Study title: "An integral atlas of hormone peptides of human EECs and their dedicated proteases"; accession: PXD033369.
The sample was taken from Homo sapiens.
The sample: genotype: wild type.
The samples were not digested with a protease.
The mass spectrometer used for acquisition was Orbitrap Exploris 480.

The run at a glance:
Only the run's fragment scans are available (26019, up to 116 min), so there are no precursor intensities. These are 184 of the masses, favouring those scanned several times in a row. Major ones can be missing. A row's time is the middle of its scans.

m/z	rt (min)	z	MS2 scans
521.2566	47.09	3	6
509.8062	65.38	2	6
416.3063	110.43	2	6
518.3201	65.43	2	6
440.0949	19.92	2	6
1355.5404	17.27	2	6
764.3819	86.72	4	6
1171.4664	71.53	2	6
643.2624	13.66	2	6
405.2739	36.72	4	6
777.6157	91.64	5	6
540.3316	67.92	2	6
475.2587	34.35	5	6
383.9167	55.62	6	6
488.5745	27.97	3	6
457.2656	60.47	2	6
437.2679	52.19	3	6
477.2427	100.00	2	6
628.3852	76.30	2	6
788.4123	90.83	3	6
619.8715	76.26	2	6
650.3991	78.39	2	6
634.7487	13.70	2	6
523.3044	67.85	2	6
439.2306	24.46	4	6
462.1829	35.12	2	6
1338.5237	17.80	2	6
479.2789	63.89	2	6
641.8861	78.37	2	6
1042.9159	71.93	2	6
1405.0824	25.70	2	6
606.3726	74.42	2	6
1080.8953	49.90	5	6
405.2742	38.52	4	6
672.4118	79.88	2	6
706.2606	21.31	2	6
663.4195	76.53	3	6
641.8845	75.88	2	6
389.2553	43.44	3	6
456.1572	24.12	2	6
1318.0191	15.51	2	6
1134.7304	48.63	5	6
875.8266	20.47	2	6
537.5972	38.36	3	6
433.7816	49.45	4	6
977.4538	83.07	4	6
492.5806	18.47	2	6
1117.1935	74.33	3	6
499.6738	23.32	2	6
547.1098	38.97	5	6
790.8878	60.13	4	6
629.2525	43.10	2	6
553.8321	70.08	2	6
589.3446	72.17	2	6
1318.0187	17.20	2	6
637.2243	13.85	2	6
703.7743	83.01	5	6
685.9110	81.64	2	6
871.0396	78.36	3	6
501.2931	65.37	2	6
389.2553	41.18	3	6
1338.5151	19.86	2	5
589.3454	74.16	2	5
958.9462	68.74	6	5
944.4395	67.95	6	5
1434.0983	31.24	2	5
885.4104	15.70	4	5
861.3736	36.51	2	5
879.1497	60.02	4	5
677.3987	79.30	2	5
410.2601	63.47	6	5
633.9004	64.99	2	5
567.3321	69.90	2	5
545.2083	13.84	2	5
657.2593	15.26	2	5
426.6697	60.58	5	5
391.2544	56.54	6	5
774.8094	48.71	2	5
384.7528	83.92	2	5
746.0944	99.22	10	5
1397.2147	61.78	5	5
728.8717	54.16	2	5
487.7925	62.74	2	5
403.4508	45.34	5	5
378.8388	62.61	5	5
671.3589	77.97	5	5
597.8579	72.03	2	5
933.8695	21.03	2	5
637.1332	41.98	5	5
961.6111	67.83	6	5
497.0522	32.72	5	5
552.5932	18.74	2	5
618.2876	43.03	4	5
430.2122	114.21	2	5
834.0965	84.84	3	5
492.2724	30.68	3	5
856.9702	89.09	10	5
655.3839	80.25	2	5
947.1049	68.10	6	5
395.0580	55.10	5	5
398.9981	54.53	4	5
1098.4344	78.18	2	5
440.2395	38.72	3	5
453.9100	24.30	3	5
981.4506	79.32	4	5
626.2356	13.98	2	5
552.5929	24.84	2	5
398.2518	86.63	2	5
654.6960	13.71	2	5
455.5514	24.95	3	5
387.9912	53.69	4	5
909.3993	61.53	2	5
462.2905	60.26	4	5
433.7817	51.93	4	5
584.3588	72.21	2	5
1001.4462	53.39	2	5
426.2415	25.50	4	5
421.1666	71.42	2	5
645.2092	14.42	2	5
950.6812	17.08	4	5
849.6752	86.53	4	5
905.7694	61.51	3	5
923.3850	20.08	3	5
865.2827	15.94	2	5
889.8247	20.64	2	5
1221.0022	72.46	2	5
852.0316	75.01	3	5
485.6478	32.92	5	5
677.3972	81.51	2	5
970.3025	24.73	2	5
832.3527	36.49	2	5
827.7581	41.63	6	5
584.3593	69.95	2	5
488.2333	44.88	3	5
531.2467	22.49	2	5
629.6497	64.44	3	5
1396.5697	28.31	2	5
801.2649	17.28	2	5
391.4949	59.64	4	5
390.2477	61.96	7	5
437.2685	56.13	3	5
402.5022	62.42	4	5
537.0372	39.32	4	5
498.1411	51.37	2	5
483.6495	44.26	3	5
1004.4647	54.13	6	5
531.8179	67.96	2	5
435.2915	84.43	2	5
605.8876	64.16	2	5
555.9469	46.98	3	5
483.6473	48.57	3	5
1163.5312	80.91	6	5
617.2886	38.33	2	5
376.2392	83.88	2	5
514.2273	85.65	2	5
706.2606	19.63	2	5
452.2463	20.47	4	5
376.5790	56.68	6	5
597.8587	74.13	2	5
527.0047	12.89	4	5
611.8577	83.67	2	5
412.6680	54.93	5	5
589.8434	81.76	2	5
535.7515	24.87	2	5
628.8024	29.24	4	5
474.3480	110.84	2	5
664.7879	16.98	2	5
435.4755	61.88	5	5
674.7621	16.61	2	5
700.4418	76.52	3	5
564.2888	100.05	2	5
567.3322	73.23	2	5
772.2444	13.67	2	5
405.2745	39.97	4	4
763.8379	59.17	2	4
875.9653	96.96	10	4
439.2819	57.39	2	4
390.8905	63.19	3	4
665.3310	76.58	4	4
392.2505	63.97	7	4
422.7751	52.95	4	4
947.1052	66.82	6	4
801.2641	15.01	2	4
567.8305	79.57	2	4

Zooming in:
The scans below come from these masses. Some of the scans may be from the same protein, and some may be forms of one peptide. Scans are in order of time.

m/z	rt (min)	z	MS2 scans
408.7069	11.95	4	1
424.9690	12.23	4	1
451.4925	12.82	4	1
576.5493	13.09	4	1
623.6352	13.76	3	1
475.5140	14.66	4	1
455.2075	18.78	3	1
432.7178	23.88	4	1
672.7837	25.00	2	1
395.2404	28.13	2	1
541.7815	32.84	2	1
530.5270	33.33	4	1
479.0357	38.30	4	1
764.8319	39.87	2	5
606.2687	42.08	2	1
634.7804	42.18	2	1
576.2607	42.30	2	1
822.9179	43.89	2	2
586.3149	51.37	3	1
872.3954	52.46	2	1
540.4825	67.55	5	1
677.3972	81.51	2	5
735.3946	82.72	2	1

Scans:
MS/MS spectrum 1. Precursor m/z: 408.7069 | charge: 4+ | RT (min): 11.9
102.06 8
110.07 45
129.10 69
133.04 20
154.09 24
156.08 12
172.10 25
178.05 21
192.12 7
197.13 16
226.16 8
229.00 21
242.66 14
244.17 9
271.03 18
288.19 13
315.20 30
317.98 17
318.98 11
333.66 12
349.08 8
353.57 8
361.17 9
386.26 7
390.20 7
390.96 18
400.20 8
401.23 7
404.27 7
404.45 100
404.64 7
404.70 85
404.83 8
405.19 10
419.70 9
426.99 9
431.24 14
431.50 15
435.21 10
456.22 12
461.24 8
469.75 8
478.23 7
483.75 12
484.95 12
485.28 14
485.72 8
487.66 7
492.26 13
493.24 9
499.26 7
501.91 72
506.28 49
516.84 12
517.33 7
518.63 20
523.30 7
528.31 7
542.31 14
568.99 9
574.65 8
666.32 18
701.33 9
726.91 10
Peak labels: [(156.08, "y1 +H"), (506.28, "y4 +PRP"), (666.32, "y5 +C[Carbamidomethyl]"), (333.66, "y5++"), (435.21, "y10+++"), (478.23, "y11+++ +E"), (501.91, "y12+++ +A"), (483.75, "b8++"), (404.45, "prec-NH3++++"), (102.06, "immonium E"), (110.07, "immonium H"), (133.04, "immonium C(cam)"), (404.70, "prec-NH3++++ isotope")]
Candidates, best first:
#1 KAEC[Carbamidomethyl]RAIHC[Carbamidomethyl]PRPH	99%

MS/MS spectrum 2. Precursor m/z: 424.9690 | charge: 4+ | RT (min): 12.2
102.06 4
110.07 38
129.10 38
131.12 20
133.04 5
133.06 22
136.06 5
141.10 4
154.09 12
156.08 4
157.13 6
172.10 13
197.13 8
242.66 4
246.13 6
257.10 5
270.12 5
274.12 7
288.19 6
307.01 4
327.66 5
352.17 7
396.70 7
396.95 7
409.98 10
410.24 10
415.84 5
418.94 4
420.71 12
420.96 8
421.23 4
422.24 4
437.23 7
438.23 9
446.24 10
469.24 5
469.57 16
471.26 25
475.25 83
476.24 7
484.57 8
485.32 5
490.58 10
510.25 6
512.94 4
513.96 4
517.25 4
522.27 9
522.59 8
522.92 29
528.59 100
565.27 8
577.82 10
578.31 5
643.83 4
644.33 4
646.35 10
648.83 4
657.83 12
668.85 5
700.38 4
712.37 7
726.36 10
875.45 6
Peak labels: [(133.06, "y1 +N"), (270.12, "y2 +H"), (565.27, "y5 +PPT"), (875.45, "y8 +PGR"), (438.23, "y8++"), (522.27, "y10++ +PA"), (668.85, "y12++ +HR"), (446.24, "y12+++"), (712.37, "y13++ +S"), (475.25, "y13+++"), (528.59, "y14+++ +C[Carbamidomethyl]"), (396.70, "y14++++"), (274.12, "b2 +LC[Carbamidomethyl]"), (327.66, "b5++ +SHR"), (246.13, "a2"), (420.71, "prec-NH3++++"), (110.07, "immonium H"), (133.04, "immonium C(cam)"), (396.95, "y14++++ isotope")]
Candidates, best first:
#1 LC[Carbamidomethyl]SHRPAPGRPPTHN	99%

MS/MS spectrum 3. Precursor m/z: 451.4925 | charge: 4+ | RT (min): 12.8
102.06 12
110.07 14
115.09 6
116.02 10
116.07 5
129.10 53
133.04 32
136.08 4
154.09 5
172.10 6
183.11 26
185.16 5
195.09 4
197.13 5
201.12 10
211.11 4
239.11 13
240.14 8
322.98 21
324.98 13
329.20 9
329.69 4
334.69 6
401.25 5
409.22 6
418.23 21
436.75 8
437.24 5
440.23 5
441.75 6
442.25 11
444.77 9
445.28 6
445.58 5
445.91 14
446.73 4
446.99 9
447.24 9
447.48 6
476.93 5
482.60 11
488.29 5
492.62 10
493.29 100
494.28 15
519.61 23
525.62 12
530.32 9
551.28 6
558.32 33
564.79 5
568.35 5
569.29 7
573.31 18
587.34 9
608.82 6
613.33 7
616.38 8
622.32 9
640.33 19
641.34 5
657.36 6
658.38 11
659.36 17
Peak labels: [(488.29, "y4"), (616.38, "y5 +K"), (401.25, "y7++ +GK"), (444.77, "y8++ +S"), (493.29, "y9++ +P"), (329.20, "y9+++"), (573.31, "y10++ +C[Carbamidomethyl]"), (608.82, "y11++ +A"), (659.36, "y12++ +T"), (482.60, "y13+++ +K"), (525.62, "y14+++ +E"), (564.79, "y10-NH3++"), (211.11, "b2-H2O"), (569.29, "b5-H2O"), (640.33, "b6-H2O"), (102.06, "a1"), (201.12, "a2"), (446.99, "prec-H2O++++"), (447.24, "prec-NH3++++"), (133.04, "immonium C(cam)")]
Candidates, best first:
#1 EVEKTAC[Carbamidomethyl]PSGKKAREI	99%

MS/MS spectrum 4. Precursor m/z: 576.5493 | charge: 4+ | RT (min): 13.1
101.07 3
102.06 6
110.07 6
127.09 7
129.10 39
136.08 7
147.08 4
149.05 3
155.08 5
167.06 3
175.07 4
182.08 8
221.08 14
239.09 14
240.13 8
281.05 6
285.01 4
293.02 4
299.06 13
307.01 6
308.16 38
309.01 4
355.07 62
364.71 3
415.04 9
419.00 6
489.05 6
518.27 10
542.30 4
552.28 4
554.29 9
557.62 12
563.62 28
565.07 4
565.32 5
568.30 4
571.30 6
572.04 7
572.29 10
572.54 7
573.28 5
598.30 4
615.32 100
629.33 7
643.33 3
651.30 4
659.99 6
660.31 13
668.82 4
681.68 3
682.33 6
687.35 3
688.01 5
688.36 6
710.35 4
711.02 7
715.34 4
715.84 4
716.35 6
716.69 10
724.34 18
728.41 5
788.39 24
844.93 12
Peak labels: [(518.27, "y5"), (615.32, "y6 +P"), (308.16, "y6++"), (728.41, "y7 +I"), (364.71, "y7++"), (629.33, "y12++"), (175.07, "b2 +SS"), (552.28, "b11++"), (660.31, "b13++ +SE"), (724.34, "b14++ +Q"), (788.39, "b15++ +K"), (844.93, "b16++ +I"), (563.62, "b16+++"), (710.35, "b21+++"), (598.30, "y6-NH3"), (651.30, "b13-H2O++"), (715.34, "b14-H2O++"), (147.08, "a2"), (572.04, "prec-H2O++++"), (572.29, "prec-NH3++++"), (127.09, "internal PG-CO"), (155.08, "internal PG"), (101.07, "immonium Q"), (102.06, "immonium E"), (572.54, "prec-NH3++++ isotope"), (715.84, "b14-H2O++ isotope")]
Candidates, best first:
#1 SSEKKATEGQGSEQKIPGATNR	90%

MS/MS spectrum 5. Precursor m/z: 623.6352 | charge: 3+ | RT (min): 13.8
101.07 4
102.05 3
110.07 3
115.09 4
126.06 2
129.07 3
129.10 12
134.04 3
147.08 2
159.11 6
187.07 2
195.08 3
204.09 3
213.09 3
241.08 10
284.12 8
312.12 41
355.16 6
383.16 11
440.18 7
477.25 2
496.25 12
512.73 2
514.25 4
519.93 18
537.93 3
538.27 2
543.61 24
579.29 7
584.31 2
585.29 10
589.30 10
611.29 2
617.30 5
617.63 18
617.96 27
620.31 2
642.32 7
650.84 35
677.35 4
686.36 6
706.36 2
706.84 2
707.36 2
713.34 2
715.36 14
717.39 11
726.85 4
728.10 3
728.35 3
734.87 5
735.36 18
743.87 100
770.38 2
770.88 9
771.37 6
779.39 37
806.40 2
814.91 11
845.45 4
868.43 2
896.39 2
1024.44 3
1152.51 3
Peak labels: [(134.04, "y1 +D"), (589.30, "y5"), (717.39, "y6 +K"), (845.45, "y7 +Q"), (650.84, "y11++"), (715.36, "y12++ +E"), (743.87, "y13++ +G"), (779.39, "y14++ +A"), (519.93, "y14+++"), (814.91, "y15++ +A"), (543.61, "y15+++"), (241.08, "b2 +[Gln->pyro-Glu]-QE"), (312.12, "b3 +A"), (383.16, "b4 +A"), (440.18, "b5 +G"), (896.39, "b9"), (1024.44, "b10 +Q"), (512.73, "b10++"), (1152.51, "b11 +Q"), (868.43, "b16++"), (642.32, "y11-NH3++"), (706.36, "y12-H2O++"), (706.84, "y12-NH3++"), (734.87, "y13-H2O++"), (735.36, "y13-NH3++"), (770.38, "y14-H2O++"), (770.88, "y14-NH3++"), (806.40, "y15-NH3++"), (213.09, "a2"), (284.12, "a3"), (355.16, "a4"), (617.63, "prec-H2O+++"), (617.96, "prec-NH3+++"), (129.07, "internal AG"), (187.07, "internal GE"), (101.07, "immonium Q"), (102.05, "immonium E")]
Candidates, best first:
#1 [Gln->pyro-Glu]-QEAAGEGRNQQKLRGED	99%

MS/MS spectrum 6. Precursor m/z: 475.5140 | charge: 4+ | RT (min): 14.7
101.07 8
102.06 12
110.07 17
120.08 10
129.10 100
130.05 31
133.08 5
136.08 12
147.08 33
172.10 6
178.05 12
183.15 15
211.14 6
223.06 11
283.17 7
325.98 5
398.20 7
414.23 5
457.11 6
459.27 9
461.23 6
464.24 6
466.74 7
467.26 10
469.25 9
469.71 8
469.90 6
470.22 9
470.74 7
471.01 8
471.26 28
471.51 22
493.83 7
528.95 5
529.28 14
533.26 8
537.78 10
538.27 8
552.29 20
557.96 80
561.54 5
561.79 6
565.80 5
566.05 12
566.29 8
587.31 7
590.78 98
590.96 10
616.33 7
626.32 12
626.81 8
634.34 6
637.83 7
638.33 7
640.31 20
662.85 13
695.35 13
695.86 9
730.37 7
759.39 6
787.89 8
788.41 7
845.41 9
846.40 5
Peak labels: [(616.33, "y6"), (730.37, "y7 +N"), (845.41, "y8 +D"), (537.78, "y10++ +TK"), (587.31, "y11++ +V"), (637.83, "y12++ +T"), (695.35, "y13++ +D"), (759.39, "y14++ +K"), (787.89, "y15++ +G"), (557.96, "y16+++ +P"), (211.14, "b2-NH3"), (471.01, "prec-H2O++++"), (471.26, "prec-NH3++++"), (471.51, "prec-NH3++++ isotope"), (638.33, "y12++ isotope")]
Candidates, best first:
#1 KVPGKDTVTKDNGIRPSS	90%

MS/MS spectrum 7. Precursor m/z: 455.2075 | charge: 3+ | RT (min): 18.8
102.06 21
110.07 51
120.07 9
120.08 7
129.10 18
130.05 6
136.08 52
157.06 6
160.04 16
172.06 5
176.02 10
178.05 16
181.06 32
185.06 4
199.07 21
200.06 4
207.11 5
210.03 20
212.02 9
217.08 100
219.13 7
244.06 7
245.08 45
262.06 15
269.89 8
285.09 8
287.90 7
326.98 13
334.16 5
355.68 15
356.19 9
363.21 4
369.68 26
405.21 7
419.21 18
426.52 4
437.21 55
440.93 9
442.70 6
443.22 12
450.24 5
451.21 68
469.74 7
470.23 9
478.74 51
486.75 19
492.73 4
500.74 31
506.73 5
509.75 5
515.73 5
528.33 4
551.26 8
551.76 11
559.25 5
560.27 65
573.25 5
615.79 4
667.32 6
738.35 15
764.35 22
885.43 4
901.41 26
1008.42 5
Peak labels: [(120.07, "y1 +T"), (219.13, "y2 +V"), (356.19, "y3 +H"), (470.23, "y4 +N"), (363.21, "y6++ +RV"), (885.43, "y7 +C[Carbamidomethyl]"), (443.22, "y7++"), (478.74, "y8++ +A"), (560.27, "y9++ +Y"), (245.08, "b2 +DE"), (1008.42, "b8"), (573.25, "b9++ +H"), (102.06, "y1-H2O"), (469.74, "y8-H2O++"), (551.26, "y9-H2O++"), (551.76, "y9-NH3++"), (615.79, "y10-H2O++"), (217.08, "a2"), (110.07, "immonium H"), (136.08, "immonium Y")]
Candidates, best first:
#1 DEYAC[Carbamidomethyl]RVNHVT	99%

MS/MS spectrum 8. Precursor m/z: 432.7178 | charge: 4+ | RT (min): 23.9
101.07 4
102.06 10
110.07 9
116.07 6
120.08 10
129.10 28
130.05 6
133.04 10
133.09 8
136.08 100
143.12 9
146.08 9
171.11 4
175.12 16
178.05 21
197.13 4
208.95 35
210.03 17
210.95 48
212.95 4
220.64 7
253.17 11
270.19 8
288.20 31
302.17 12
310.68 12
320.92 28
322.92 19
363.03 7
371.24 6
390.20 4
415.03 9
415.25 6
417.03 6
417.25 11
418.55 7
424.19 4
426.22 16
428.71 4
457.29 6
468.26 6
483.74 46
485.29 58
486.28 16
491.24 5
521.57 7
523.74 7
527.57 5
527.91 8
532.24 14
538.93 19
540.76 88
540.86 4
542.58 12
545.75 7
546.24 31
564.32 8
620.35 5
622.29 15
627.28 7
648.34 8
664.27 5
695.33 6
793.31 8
Peak labels: [(175.12, "y1 +R"), (288.20, "y2 +I"), (417.25, "y3 +E"), (695.33, "y5 +YD"), (426.22, "y6++ +R"), (483.74, "y7++ +D"), (540.76, "y8++ +N"), (622.29, "y9++ +Y"), (538.93, "y12+++ +RTN"), (270.19, "b2 +IR"), (371.24, "b3 +T"), (485.29, "b4 +N"), (648.34, "b5 +Y"), (532.24, "y8-NH3++"), (253.17, "b2-NH3"), (468.26, "b4-NH3"), (457.29, "a4"), (620.35, "a5"), (102.06, "immonium E"), (136.08, "immonium Y")]
Candidates, best first:
#1 IRTNYNDRYDEIR	99%

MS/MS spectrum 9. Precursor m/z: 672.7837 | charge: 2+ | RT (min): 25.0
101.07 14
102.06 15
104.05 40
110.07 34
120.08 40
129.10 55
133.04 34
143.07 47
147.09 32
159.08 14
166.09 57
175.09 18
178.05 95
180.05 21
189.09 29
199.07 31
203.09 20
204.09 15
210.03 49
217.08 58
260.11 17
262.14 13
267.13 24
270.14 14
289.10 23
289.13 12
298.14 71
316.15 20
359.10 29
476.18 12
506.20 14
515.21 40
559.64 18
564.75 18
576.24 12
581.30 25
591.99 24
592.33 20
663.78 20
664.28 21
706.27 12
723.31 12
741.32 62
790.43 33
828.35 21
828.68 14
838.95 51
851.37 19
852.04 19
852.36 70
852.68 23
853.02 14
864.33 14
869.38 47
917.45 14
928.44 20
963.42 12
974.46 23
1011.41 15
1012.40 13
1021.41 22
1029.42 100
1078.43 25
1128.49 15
Peak labels: [(166.09, "y1 +F"), (267.13, "y2 +T"), (741.32, "y6"), (869.38, "y7 +Q"), (1029.42, "y8 +C[Carbamidomethyl]"), (515.21, "y8++"), (1128.49, "y9 +V"), (564.75, "y9++"), (217.08, "b2 +DT"), (316.15, "b3 +V"), (476.18, "b4 +C[Carbamidomethyl]"), (1021.41, "b8"), (1078.43, "b9 +G"), (723.31, "y6-H2O"), (851.37, "y7-H2O"), (852.36, "y7-NH3"), (1011.41, "y8-H2O"), (506.20, "y8-H2O++"), (199.07, "b2-H2O"), (298.14, "b3-H2O"), (189.09, "a2"), (663.78, "prec-H2O++"), (664.28, "prec-NH3++"), (159.08, "internal GT"), (260.11, "internal VC[Carbamidomethyl]"), (289.10, "internal C[Carbamidomethyl]Q"), (289.13, "internal C[Carbamidomethyl]K"), (101.07, "immonium Q"), (102.06, "immonium E"), (120.08, "immonium F"), (133.04, "immonium C(cam)")]
Candidates, best first:
#1 DTVC[Carbamidomethyl]QC[Carbamidomethyl]KEGTF	99%

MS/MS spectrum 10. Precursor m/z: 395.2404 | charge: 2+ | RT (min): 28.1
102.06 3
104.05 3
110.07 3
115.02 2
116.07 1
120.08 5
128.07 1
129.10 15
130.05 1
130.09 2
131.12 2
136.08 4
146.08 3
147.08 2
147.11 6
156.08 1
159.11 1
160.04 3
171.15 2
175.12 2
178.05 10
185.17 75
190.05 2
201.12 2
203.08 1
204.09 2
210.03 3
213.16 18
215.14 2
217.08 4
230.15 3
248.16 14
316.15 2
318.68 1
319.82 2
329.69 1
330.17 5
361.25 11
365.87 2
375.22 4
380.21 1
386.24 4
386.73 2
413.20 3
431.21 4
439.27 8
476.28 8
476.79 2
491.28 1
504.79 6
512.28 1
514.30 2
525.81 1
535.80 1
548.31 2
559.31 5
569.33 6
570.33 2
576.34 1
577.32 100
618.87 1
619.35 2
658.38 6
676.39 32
Peak labels: nothing assigned
Candidates, best first: unknown

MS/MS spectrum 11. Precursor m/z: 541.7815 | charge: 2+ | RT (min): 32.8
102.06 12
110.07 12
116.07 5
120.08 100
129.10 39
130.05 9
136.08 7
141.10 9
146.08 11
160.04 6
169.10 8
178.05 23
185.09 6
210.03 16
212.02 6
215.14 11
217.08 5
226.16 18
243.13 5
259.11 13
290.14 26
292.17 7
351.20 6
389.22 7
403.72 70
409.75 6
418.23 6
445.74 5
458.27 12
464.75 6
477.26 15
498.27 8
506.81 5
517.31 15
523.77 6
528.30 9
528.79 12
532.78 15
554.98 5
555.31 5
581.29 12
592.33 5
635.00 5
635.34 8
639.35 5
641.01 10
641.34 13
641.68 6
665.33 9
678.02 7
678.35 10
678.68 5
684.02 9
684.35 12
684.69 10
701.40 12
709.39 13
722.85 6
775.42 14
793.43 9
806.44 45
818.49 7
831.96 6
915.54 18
Peak labels: [(290.14, "y3 +PSS"), (418.23, "y4 +K"), (581.29, "y5 +Y"), (709.39, "y6 +K"), (806.44, "y7 +P"), (403.72, "y7++"), (477.26, "y8++ +F"), (130.05, "b1 +[Acetyl]-S"), (665.33, "b5"), (793.43, "b6 +K"), (445.74, "b7++ +P"), (259.11, "b2-H2O"), (775.42, "b6-H2O"), (102.06, "a1"), (532.78, "prec-H2O++"), (185.09, "internal PS"), (226.16, "internal PK"), (292.17, "internal KY"), (389.22, "internal PKY"), (517.31, "internal PKYK"), (701.40, "internal PKYKPS"), (120.08, "immonium F"), (136.08, "immonium Y")]
Candidates, best first:
#1 [Acetyl]-SFPKYKPSS	99%

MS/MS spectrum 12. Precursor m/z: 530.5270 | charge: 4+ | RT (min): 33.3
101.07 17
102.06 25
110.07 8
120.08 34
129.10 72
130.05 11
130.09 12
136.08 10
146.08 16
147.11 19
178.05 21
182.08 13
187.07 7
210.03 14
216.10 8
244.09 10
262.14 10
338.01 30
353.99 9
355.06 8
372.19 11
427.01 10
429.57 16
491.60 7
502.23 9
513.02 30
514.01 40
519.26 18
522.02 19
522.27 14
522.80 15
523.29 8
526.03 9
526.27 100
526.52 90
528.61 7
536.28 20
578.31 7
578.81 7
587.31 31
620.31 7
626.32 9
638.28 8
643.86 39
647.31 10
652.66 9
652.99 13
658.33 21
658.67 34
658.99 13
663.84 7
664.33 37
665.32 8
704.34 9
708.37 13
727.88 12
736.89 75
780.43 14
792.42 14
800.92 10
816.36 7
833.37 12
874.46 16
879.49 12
Peak labels: [(147.11, "y1 +K"), (262.14, "y2 +D"), (522.80, "y8++"), (587.31, "y9++ +E"), (643.86, "y10++ +L"), (429.57, "y10+++"), (708.37, "y11++ +E"), (736.89, "y12++ +G"), (491.60, "y12+++"), (800.92, "y13++ +Q"), (874.46, "y14++ +F"), (626.32, "y15+++ +E"), (664.33, "y16+++ +N"), (372.19, "b3 +KNE"), (519.26, "b4 +F"), (647.31, "b5 +Q"), (704.34, "b6 +G"), (833.37, "b7 +E"), (658.33, "b16+++"), (129.10, "y1-H2O"), (130.09, "y1-NH3"), (578.31, "y9-H2O++"), (727.88, "y12-H2O++"), (792.42, "y13-NH3++"), (502.23, "b4-NH3"), (816.36, "b7-NH3"), (526.03, "prec-H2O++++"), (526.27, "prec-NH3++++"), (187.07, "internal GE"), (216.10, "internal NE-CO"), (244.09, "internal NE"), (101.07, "immonium Q"), (102.06, "immonium E"), (120.08, "immonium F"), (526.52, "prec-NH3++++ isotope"), (578.81, "y9-H2O++ isotope"), (658.67, "b16+++ isotope")]
Candidates, best first:
#1 KNEFQGELEKQREQLDK	99%

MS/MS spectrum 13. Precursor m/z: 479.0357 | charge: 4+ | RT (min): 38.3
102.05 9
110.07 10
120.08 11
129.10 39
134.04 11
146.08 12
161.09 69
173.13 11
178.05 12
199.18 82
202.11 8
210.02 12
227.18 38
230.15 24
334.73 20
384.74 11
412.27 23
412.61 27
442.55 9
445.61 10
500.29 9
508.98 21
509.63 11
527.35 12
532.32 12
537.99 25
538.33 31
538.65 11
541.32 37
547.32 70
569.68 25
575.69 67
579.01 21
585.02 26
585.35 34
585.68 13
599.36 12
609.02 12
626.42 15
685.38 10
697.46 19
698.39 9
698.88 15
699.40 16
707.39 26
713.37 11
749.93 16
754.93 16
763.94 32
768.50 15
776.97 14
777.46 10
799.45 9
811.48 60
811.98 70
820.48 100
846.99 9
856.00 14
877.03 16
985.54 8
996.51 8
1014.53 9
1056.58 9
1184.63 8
Peak labels: [(161.09, "y2 +AA"), (227.18, "b2 +LI"), (527.35, "b5 +TKA"), (626.42, "b6 +V"), (697.46, "b7 +A"), (768.50, "b8 +A"), (776.97, "b15++"), (820.48, "b16++ +S"), (547.32, "b16+++"), (877.03, "b17++ +L"), (585.02, "b17+++"), (685.38, "y14-NH3++"), (811.48, "b16-H2O++"), (811.98, "b16-NH3++"), (199.18, "a2"), (230.15, "internal TK"), (102.05, "immonium E"), (585.35, "b17+++ isotope")]
Candidates, best first:
#1 LITKAVAASKERNGLSLAA	90%

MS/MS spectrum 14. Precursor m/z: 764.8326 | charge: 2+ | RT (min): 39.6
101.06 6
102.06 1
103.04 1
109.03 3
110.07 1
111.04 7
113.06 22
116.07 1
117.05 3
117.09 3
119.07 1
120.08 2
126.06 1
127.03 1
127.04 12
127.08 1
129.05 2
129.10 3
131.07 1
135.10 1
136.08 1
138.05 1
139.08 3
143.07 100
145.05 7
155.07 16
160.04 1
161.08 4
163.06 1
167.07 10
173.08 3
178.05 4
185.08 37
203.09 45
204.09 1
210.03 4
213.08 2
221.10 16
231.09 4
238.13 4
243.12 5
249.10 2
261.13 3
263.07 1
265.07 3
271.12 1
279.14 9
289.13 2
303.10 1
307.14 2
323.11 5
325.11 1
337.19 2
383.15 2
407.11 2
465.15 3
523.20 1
Peak labels: nothing assigned
Candidates, best first: unassigned

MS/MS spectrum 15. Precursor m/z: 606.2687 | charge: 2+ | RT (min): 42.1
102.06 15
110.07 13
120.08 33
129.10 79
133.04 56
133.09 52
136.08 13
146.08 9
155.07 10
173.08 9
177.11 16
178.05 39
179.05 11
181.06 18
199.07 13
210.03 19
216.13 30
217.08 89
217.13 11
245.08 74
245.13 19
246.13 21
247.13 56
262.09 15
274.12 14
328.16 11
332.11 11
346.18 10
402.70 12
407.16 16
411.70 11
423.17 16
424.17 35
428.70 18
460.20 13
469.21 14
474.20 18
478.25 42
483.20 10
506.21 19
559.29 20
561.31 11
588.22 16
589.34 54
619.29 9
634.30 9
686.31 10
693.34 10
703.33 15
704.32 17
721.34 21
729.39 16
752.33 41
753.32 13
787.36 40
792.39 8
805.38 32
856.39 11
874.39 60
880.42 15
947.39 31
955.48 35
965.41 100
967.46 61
Peak labels: [(247.13, "y2 +LD"), (407.16, "y3 +C[Carbamidomethyl]"), (752.33, "y6 +PFT"), (880.42, "y7 +K"), (967.46, "y8 +S"), (245.08, "b2 +DE"), (332.11, "b3 +S"), (460.20, "b4 +K"), (704.32, "b6 +PF"), (805.38, "b7 +T"), (965.41, "b8 +C[Carbamidomethyl]"), (483.20, "b8++"), (686.31, "b6-H2O"), (787.36, "b7-H2O"), (947.39, "b8-H2O"), (474.20, "b8-H2O++"), (217.08, "a2"), (216.13, "internal SK"), (217.13, "internal PF-CO"), (245.13, "internal PF"), (246.13, "internal C[Carbamidomethyl]L-CO"), (262.09, "internal TC[Carbamidomethyl]"), (274.12, "internal C[Carbamidomethyl]L"), (328.16, "internal PFT-H2O"), (346.18, "internal PFT"), (506.21, "internal PFTC[Carbamidomethyl]"), (619.29, "internal PFTC[Carbamidomethyl]L"), (102.06, "immonium E"), (120.08, "immonium F"), (133.04, "immonium C(cam)")]
Candidates, best first:
#1 DESKPFTC[Carbamidomethyl]LD	99%

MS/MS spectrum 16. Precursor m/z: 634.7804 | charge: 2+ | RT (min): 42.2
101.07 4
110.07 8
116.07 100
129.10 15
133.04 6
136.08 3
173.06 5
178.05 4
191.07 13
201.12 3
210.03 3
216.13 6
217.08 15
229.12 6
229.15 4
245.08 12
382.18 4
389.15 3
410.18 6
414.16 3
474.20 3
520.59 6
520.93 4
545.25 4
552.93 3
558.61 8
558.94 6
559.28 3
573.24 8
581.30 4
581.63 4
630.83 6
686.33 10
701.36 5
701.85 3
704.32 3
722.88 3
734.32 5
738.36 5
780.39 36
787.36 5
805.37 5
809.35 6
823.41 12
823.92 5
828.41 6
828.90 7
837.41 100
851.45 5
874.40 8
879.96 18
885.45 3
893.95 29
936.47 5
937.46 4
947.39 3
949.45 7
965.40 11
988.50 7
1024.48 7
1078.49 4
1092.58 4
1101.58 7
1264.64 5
Against scan 15, the neutral mass is about 57.02 Da heavier. Shared peaks include that scan's b2, b6, b7 and b8. Moved by the same mass: scan 15's y6 to 809.35 (y7 here), y8 to 1024.48 (y9 here).
Peak labels: [(191.07, "y2 +DG"), (809.35, "y7"), (1024.48, "y9 +SK"), (245.08, "b2 +DE"), (704.32, "b6"), (805.37, "b7 +T"), (965.40, "b8 +C[Carbamidomethyl]"), (1078.49, "b9 +L"), (173.06, "y2-H2O"), (787.36, "b7-H2O"), (947.39, "b8-H2O"), (474.20, "b8-H2O++"), (217.08, "a2"), (133.04, "immonium C(cam)")]
Candidates, best first:
#1 DESKPFTC[Carbamidomethyl]LDG	99%

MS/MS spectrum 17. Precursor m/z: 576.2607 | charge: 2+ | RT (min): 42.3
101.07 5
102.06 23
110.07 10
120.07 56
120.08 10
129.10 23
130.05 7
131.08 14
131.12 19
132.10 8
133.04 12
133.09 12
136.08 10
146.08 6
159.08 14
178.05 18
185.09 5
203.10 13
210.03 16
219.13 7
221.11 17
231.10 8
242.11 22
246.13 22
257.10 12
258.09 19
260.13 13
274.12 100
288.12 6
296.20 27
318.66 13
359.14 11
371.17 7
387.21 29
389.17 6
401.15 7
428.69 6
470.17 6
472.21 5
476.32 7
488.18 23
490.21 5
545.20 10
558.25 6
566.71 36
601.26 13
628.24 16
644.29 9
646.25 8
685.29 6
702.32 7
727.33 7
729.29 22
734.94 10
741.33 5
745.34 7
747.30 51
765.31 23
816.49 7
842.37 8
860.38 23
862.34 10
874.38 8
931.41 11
Peak labels: [(120.07, "y1 +T"), (221.11, "y2 +T"), (765.31, "y7"), (274.12, "b2 +IC[Carbamidomethyl]"), (387.21, "b3 +L"), (644.29, "b5 +PC[Carbamidomethyl]"), (745.34, "b6 +T"), (874.38, "b7 +E"), (931.41, "b8 +G"), (102.06, "y1-H2O"), (203.10, "y2-H2O"), (260.13, "y3-H2O"), (389.17, "y4-H2O"), (490.21, "y5-H2O"), (747.30, "y7-H2O"), (860.38, "y8-H2O"), (727.33, "b6-H2O"), (246.13, "a2"), (131.08, "internal GT-CO"), (159.08, "internal GT"), (231.10, "internal TE"), (258.09, "internal PC[Carbamidomethyl]"), (288.12, "internal TEG"), (359.14, "internal PC[Carbamidomethyl]T"), (488.18, "internal PC[Carbamidomethyl]TE"), (545.20, "internal PC[Carbamidomethyl]TEG"), (646.25, "internal PC[Carbamidomethyl]TEGT"), (133.04, "immonium C(cam)")]
Candidates, best first:
#1 IC[Carbamidomethyl]LPC[Carbamidomethyl]TEGTT	99%

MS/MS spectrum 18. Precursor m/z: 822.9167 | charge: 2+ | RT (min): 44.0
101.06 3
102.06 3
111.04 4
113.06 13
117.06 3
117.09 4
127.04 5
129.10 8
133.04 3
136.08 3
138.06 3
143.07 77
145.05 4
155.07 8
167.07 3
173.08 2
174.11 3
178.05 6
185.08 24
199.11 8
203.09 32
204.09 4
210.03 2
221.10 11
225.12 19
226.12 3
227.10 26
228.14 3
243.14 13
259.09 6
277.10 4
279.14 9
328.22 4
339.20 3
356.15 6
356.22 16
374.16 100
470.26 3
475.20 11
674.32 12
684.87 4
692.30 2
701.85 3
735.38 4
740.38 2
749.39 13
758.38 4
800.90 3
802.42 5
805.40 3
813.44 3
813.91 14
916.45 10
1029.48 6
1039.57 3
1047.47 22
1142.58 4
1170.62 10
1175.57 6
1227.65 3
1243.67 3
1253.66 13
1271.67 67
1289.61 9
Peak labels: [(277.10, "y2 +EE"), (374.16, "y3 +P"), (475.20, "y4 +T"), (1047.47, "y9"), (1175.57, "y10 +K"), (1289.61, "y11 +N"), (701.85, "y12++ +L"), (758.38, "y13++ +L"), (243.14, "b2 +[Acetyl]-SL"), (356.22, "b3 +L"), (470.26, "b4 +N"), (1039.57, "b9"), (1170.62, "b10 +M"), (1271.67, "b11 +T"), (684.87, "b12++ +P"), (749.39, "b13++ +E"), (259.09, "y2-H2O"), (356.15, "y3-H2O"), (225.12, "b2-H2O"), (1253.66, "b11-H2O"), (740.38, "b13-H2O++"), (102.06, "a1"), (328.22, "a3"), (1243.67, "a11"), (813.91, "prec-H2O++"), (199.11, "internal TP"), (227.10, "internal PE"), (228.14, "internal LN"), (674.32, "internal PKSEMT")]
Candidates, best first:
#1 [Acetyl]-SLLNKPKSEMTPEE	99%

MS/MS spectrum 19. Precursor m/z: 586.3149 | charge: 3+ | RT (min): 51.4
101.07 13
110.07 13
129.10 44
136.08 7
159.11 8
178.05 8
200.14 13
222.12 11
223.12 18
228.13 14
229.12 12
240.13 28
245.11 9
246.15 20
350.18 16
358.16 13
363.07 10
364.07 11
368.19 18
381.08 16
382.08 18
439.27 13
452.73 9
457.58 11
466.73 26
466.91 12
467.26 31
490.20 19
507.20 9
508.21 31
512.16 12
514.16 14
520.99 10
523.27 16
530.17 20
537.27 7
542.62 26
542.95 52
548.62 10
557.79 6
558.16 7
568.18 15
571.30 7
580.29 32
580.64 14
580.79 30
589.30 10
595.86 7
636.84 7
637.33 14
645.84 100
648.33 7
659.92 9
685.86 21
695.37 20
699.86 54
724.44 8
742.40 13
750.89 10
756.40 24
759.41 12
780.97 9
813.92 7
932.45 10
Peak labels: [(246.15, "y2 +NL"), (645.84, "y11++"), (695.37, "y12++ +V"), (759.41, "y13++ +Q"), (240.13, "b2 +[Gln->pyro-Glu]-QK"), (368.19, "b3 +Q"), (467.26, "b4 +V"), (557.79, "b10++"), (699.86, "b12++ +FH"), (756.40, "b13++ +I"), (228.13, "y2-H2O"), (229.12, "y2-NH3"), (637.33, "y11-NH3++"), (750.89, "y13-NH3++"), (222.12, "b2-H2O"), (350.18, "b3-H2O"), (439.27, "a4"), (580.64, "prec-NH3+++"), (648.33, "internal PAHARD"), (101.07, "immonium Q"), (110.07, "immonium H")]
Candidates, best first:
#1 [Gln->pyro-Glu]-QKQVPAHARDFHINL	90%

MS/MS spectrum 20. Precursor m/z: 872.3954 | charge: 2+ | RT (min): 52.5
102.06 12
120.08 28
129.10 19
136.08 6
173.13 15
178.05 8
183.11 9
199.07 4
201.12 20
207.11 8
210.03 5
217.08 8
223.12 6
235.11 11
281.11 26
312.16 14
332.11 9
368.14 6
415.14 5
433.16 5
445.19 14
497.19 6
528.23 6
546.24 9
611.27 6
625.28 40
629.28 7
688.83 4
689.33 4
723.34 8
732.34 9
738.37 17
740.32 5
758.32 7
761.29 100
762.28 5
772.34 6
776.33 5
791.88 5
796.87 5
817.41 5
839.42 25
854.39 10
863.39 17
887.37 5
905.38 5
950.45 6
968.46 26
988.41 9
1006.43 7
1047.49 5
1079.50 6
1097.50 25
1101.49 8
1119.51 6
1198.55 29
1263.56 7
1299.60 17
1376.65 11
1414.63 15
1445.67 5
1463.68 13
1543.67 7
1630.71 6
Peak labels: [(281.11, "y2 +FD"), (368.14, "y3 +S"), (497.19, "y4 +E"), (625.28, "y5 +K"), (738.37, "y6 +L"), (839.42, "y7 +T"), (968.46, "y8 +E"), (1097.50, "y9 +E"), (1198.55, "y10 +T"), (1299.60, "y11 +T"), (1414.63, "y12 +D"), (1543.67, "y13 +E"), (772.34, "y13++"), (1630.71, "y14 +S"), (201.12, "b2 +LS"), (445.19, "b4 +ED"), (546.24, "b5 +T"), (776.33, "b7 +TE"), (905.38, "b8 +E"), (1006.43, "b9 +T"), (1119.51, "b10 +L"), (1376.65, "b12 +KE"), (688.83, "b12++"), (1463.68, "b13 +S"), (732.34, "b13++"), (950.45, "y8-H2O"), (183.11, "b2-H2O"), (312.16, "b3-H2O"), (528.23, "b5-H2O"), (629.28, "b6-H2O"), (758.32, "b7-H2O"), (887.37, "b8-H2O"), (988.41, "b9-H2O"), (1101.49, "b10-H2O"), (1445.67, "b13-H2O"), (723.34, "b13-H2O++"), (796.87, "b14-H2O++"), (173.13, "a2"), (863.39, "prec-H2O++"), (199.07, "internal SE-H2O"), (207.11, "internal SF-CO"), (217.08, "internal SE"), (235.11, "internal SF"), (332.11, "internal SED"), (433.16, "internal SEDT"), (102.06, "immonium E"), (120.08, "immonium F"), (689.33, "b12++ isotope")]
Candidates, best first:
#1 LSEDTTEETLKESFD	99%

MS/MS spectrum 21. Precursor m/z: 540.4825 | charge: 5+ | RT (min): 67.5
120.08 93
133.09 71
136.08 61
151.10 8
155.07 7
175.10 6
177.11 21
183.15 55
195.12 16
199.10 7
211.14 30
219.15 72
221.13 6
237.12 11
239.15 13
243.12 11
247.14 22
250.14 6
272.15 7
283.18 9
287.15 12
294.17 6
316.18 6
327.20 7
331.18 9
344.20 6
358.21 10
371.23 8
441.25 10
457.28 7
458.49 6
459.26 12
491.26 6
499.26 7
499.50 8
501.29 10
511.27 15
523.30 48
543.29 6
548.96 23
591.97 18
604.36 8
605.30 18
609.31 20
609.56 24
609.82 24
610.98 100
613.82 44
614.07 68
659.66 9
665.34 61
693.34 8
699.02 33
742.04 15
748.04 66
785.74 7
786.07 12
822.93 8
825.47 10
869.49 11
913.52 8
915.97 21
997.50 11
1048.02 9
Peak labels: [(511.27, "y12+++"), (822.93, "y13++ +L"), (548.96, "y13+++"), (591.97, "y14+++ +E"), (915.97, "y15++ +G"), (610.98, "y15+++"), (997.50, "y16++ +Y"), (665.34, "y16+++"), (1048.02, "y17++ +T"), (699.02, "y17+++"), (748.04, "y18+++ +F"), (785.74, "y19+++ +I"), (491.26, "y20^5 +P"), (247.14, "b2 +FV"), (344.20, "b3 +P"), (457.28, "b4 +I"), (219.15, "a2"), (183.15, "internal PI-CO"), (211.14, "internal PI"), (358.21, "internal PIF"), (459.26, "internal PIFT"), (543.29, "internal EKER"), (120.08, "immonium F"), (136.08, "immonium Y"), (786.07, "y19+++ isotope")]
Candidates, best first:
#1 FVPIFTYGELQRMQEKERNKGQ	90%

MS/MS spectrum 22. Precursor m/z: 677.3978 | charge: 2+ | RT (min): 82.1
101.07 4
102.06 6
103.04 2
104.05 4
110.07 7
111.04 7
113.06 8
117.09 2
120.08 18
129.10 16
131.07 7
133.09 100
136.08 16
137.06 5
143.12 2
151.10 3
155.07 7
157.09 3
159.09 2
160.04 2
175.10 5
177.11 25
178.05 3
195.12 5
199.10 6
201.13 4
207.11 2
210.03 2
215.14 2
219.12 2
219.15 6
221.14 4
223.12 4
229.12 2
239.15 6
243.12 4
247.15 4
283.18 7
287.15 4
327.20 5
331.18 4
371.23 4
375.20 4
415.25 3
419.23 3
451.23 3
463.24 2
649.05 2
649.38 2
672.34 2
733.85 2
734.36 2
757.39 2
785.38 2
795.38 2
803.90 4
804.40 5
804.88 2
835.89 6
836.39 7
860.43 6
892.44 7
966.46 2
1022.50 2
Peak labels: nothing assigned
Candidates, best first: unidentified

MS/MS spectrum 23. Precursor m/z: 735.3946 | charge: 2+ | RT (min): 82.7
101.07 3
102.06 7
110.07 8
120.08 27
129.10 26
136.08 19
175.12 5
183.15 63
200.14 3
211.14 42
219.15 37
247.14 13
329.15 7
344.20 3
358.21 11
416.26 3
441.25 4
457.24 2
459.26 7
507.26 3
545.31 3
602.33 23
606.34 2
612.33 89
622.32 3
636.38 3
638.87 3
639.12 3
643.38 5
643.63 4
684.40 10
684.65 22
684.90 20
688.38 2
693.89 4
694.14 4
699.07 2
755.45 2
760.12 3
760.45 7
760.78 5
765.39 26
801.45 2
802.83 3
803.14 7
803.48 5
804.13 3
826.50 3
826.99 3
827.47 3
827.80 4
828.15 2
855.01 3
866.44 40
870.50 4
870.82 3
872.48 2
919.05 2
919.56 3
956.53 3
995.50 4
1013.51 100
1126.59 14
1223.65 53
Peak labels: [(175.12, "y1 +R"), (416.26, "y3 +LQ"), (545.31, "y4 +E"), (602.33, "y5 +G"), (765.39, "y6 +Y"), (866.44, "y7 +T"), (1013.51, "y8 +F"), (507.26, "y8++"), (1126.59, "y9 +I"), (1223.65, "y10 +P"), (612.33, "y10++"), (247.14, "b2 +FV"), (344.20, "b3 +P"), (995.50, "y8-H2O"), (219.15, "a2"), (183.15, "internal PI-CO"), (211.14, "internal PI"), (358.21, "internal PIF"), (459.26, "internal PIFT"), (622.32, "internal PIFTY"), (101.07, "immonium Q"), (102.06, "immonium E"), (120.08, "immonium F"), (136.08, "immonium Y")]
Candidates, best first:
#1 FVPIFTYGELQR	99%

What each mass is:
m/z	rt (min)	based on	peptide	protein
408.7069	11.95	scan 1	KAEC[Carbamidomethyl]RAIHC[Carbamidomethyl]PRPH	CFB
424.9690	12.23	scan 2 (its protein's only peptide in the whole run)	LC[Carbamidomethyl]SHRPAPGRPPTHN	CANT1 (rests on one peptide)
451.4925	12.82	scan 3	EVEKTAC[Carbamidomethyl]PSGKKAREI	MSLN
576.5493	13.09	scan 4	SSEKKATEGQGSEQKIPGATNR	SERPINC1 of Bos taurus, a contaminant
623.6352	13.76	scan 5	[Gln->pyro-Glu]-QEAAGEGRNQQKLRGED	GOLM1
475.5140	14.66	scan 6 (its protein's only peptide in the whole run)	KVPGKDTVTKDNGIRPSS	HADHB (rests on one peptide)
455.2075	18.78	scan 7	DEYAC[Carbamidomethyl]RVNHVT	B2M
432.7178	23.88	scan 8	IRTNYNDRYDEIR	RPL7A
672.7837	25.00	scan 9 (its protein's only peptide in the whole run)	DTVC[Carbamidomethyl]QC[Carbamidomethyl]KEGTF	TNFRSF10C (rests on one peptide)
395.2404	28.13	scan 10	no label	-
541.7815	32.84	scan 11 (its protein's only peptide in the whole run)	[Acetyl]-SFPKYKPSS	NDUFB4 (rests on one peptide)
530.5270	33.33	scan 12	KNEFQGELEKQREQLDK	GOLM1
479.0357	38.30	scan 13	LITKAVAASKERNGLSLAA	H1-5
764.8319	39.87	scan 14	no label	-
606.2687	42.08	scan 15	DESKPFTC[Carbamidomethyl]LD	PRKCSH
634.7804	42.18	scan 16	DESKPFTC[Carbamidomethyl]LDG	PRKCSH
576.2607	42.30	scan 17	IC[Carbamidomethyl]LPC[Carbamidomethyl]TEGTT	CFB
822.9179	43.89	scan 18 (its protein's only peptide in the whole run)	[Acetyl]-SLLNKPKSEMTPEE	SNRPD2 (rests on one peptide)
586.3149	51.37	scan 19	[Gln->pyro-Glu]-QKQVPAHARDFHINL	CFB
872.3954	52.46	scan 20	LSEDTTEETLKESFD	NCL
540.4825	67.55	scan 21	FVPIFTYGELQRMQEKERNKGQ	MLN
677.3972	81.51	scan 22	no label	-
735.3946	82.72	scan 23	FVPIFTYGELQR	MLN

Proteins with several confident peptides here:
- Scans 1, 17 and 19: 3 peptides of Complement factor B (CFB, P00751). These scans cover residues 95-107, 595-604 and 731-745 of its 764 residues.
- Scans 5 and 12: 2 peptides of Golgi membrane protein 1 (GOLM1, Q8NBJ4). These scans cover residues 67-83 and 333-349 of its 401 residues.
- Scans 15 and 16: 2 peptides of Glucosidase 2 subunit beta (PRKCSH, P14314). These scans cover residues 32-42 of its 528 residues.
- Scans 21 and 23: 2 peptides of Promotilin (MLN, P12872). These scans cover residues 26-47 of its 115 residues.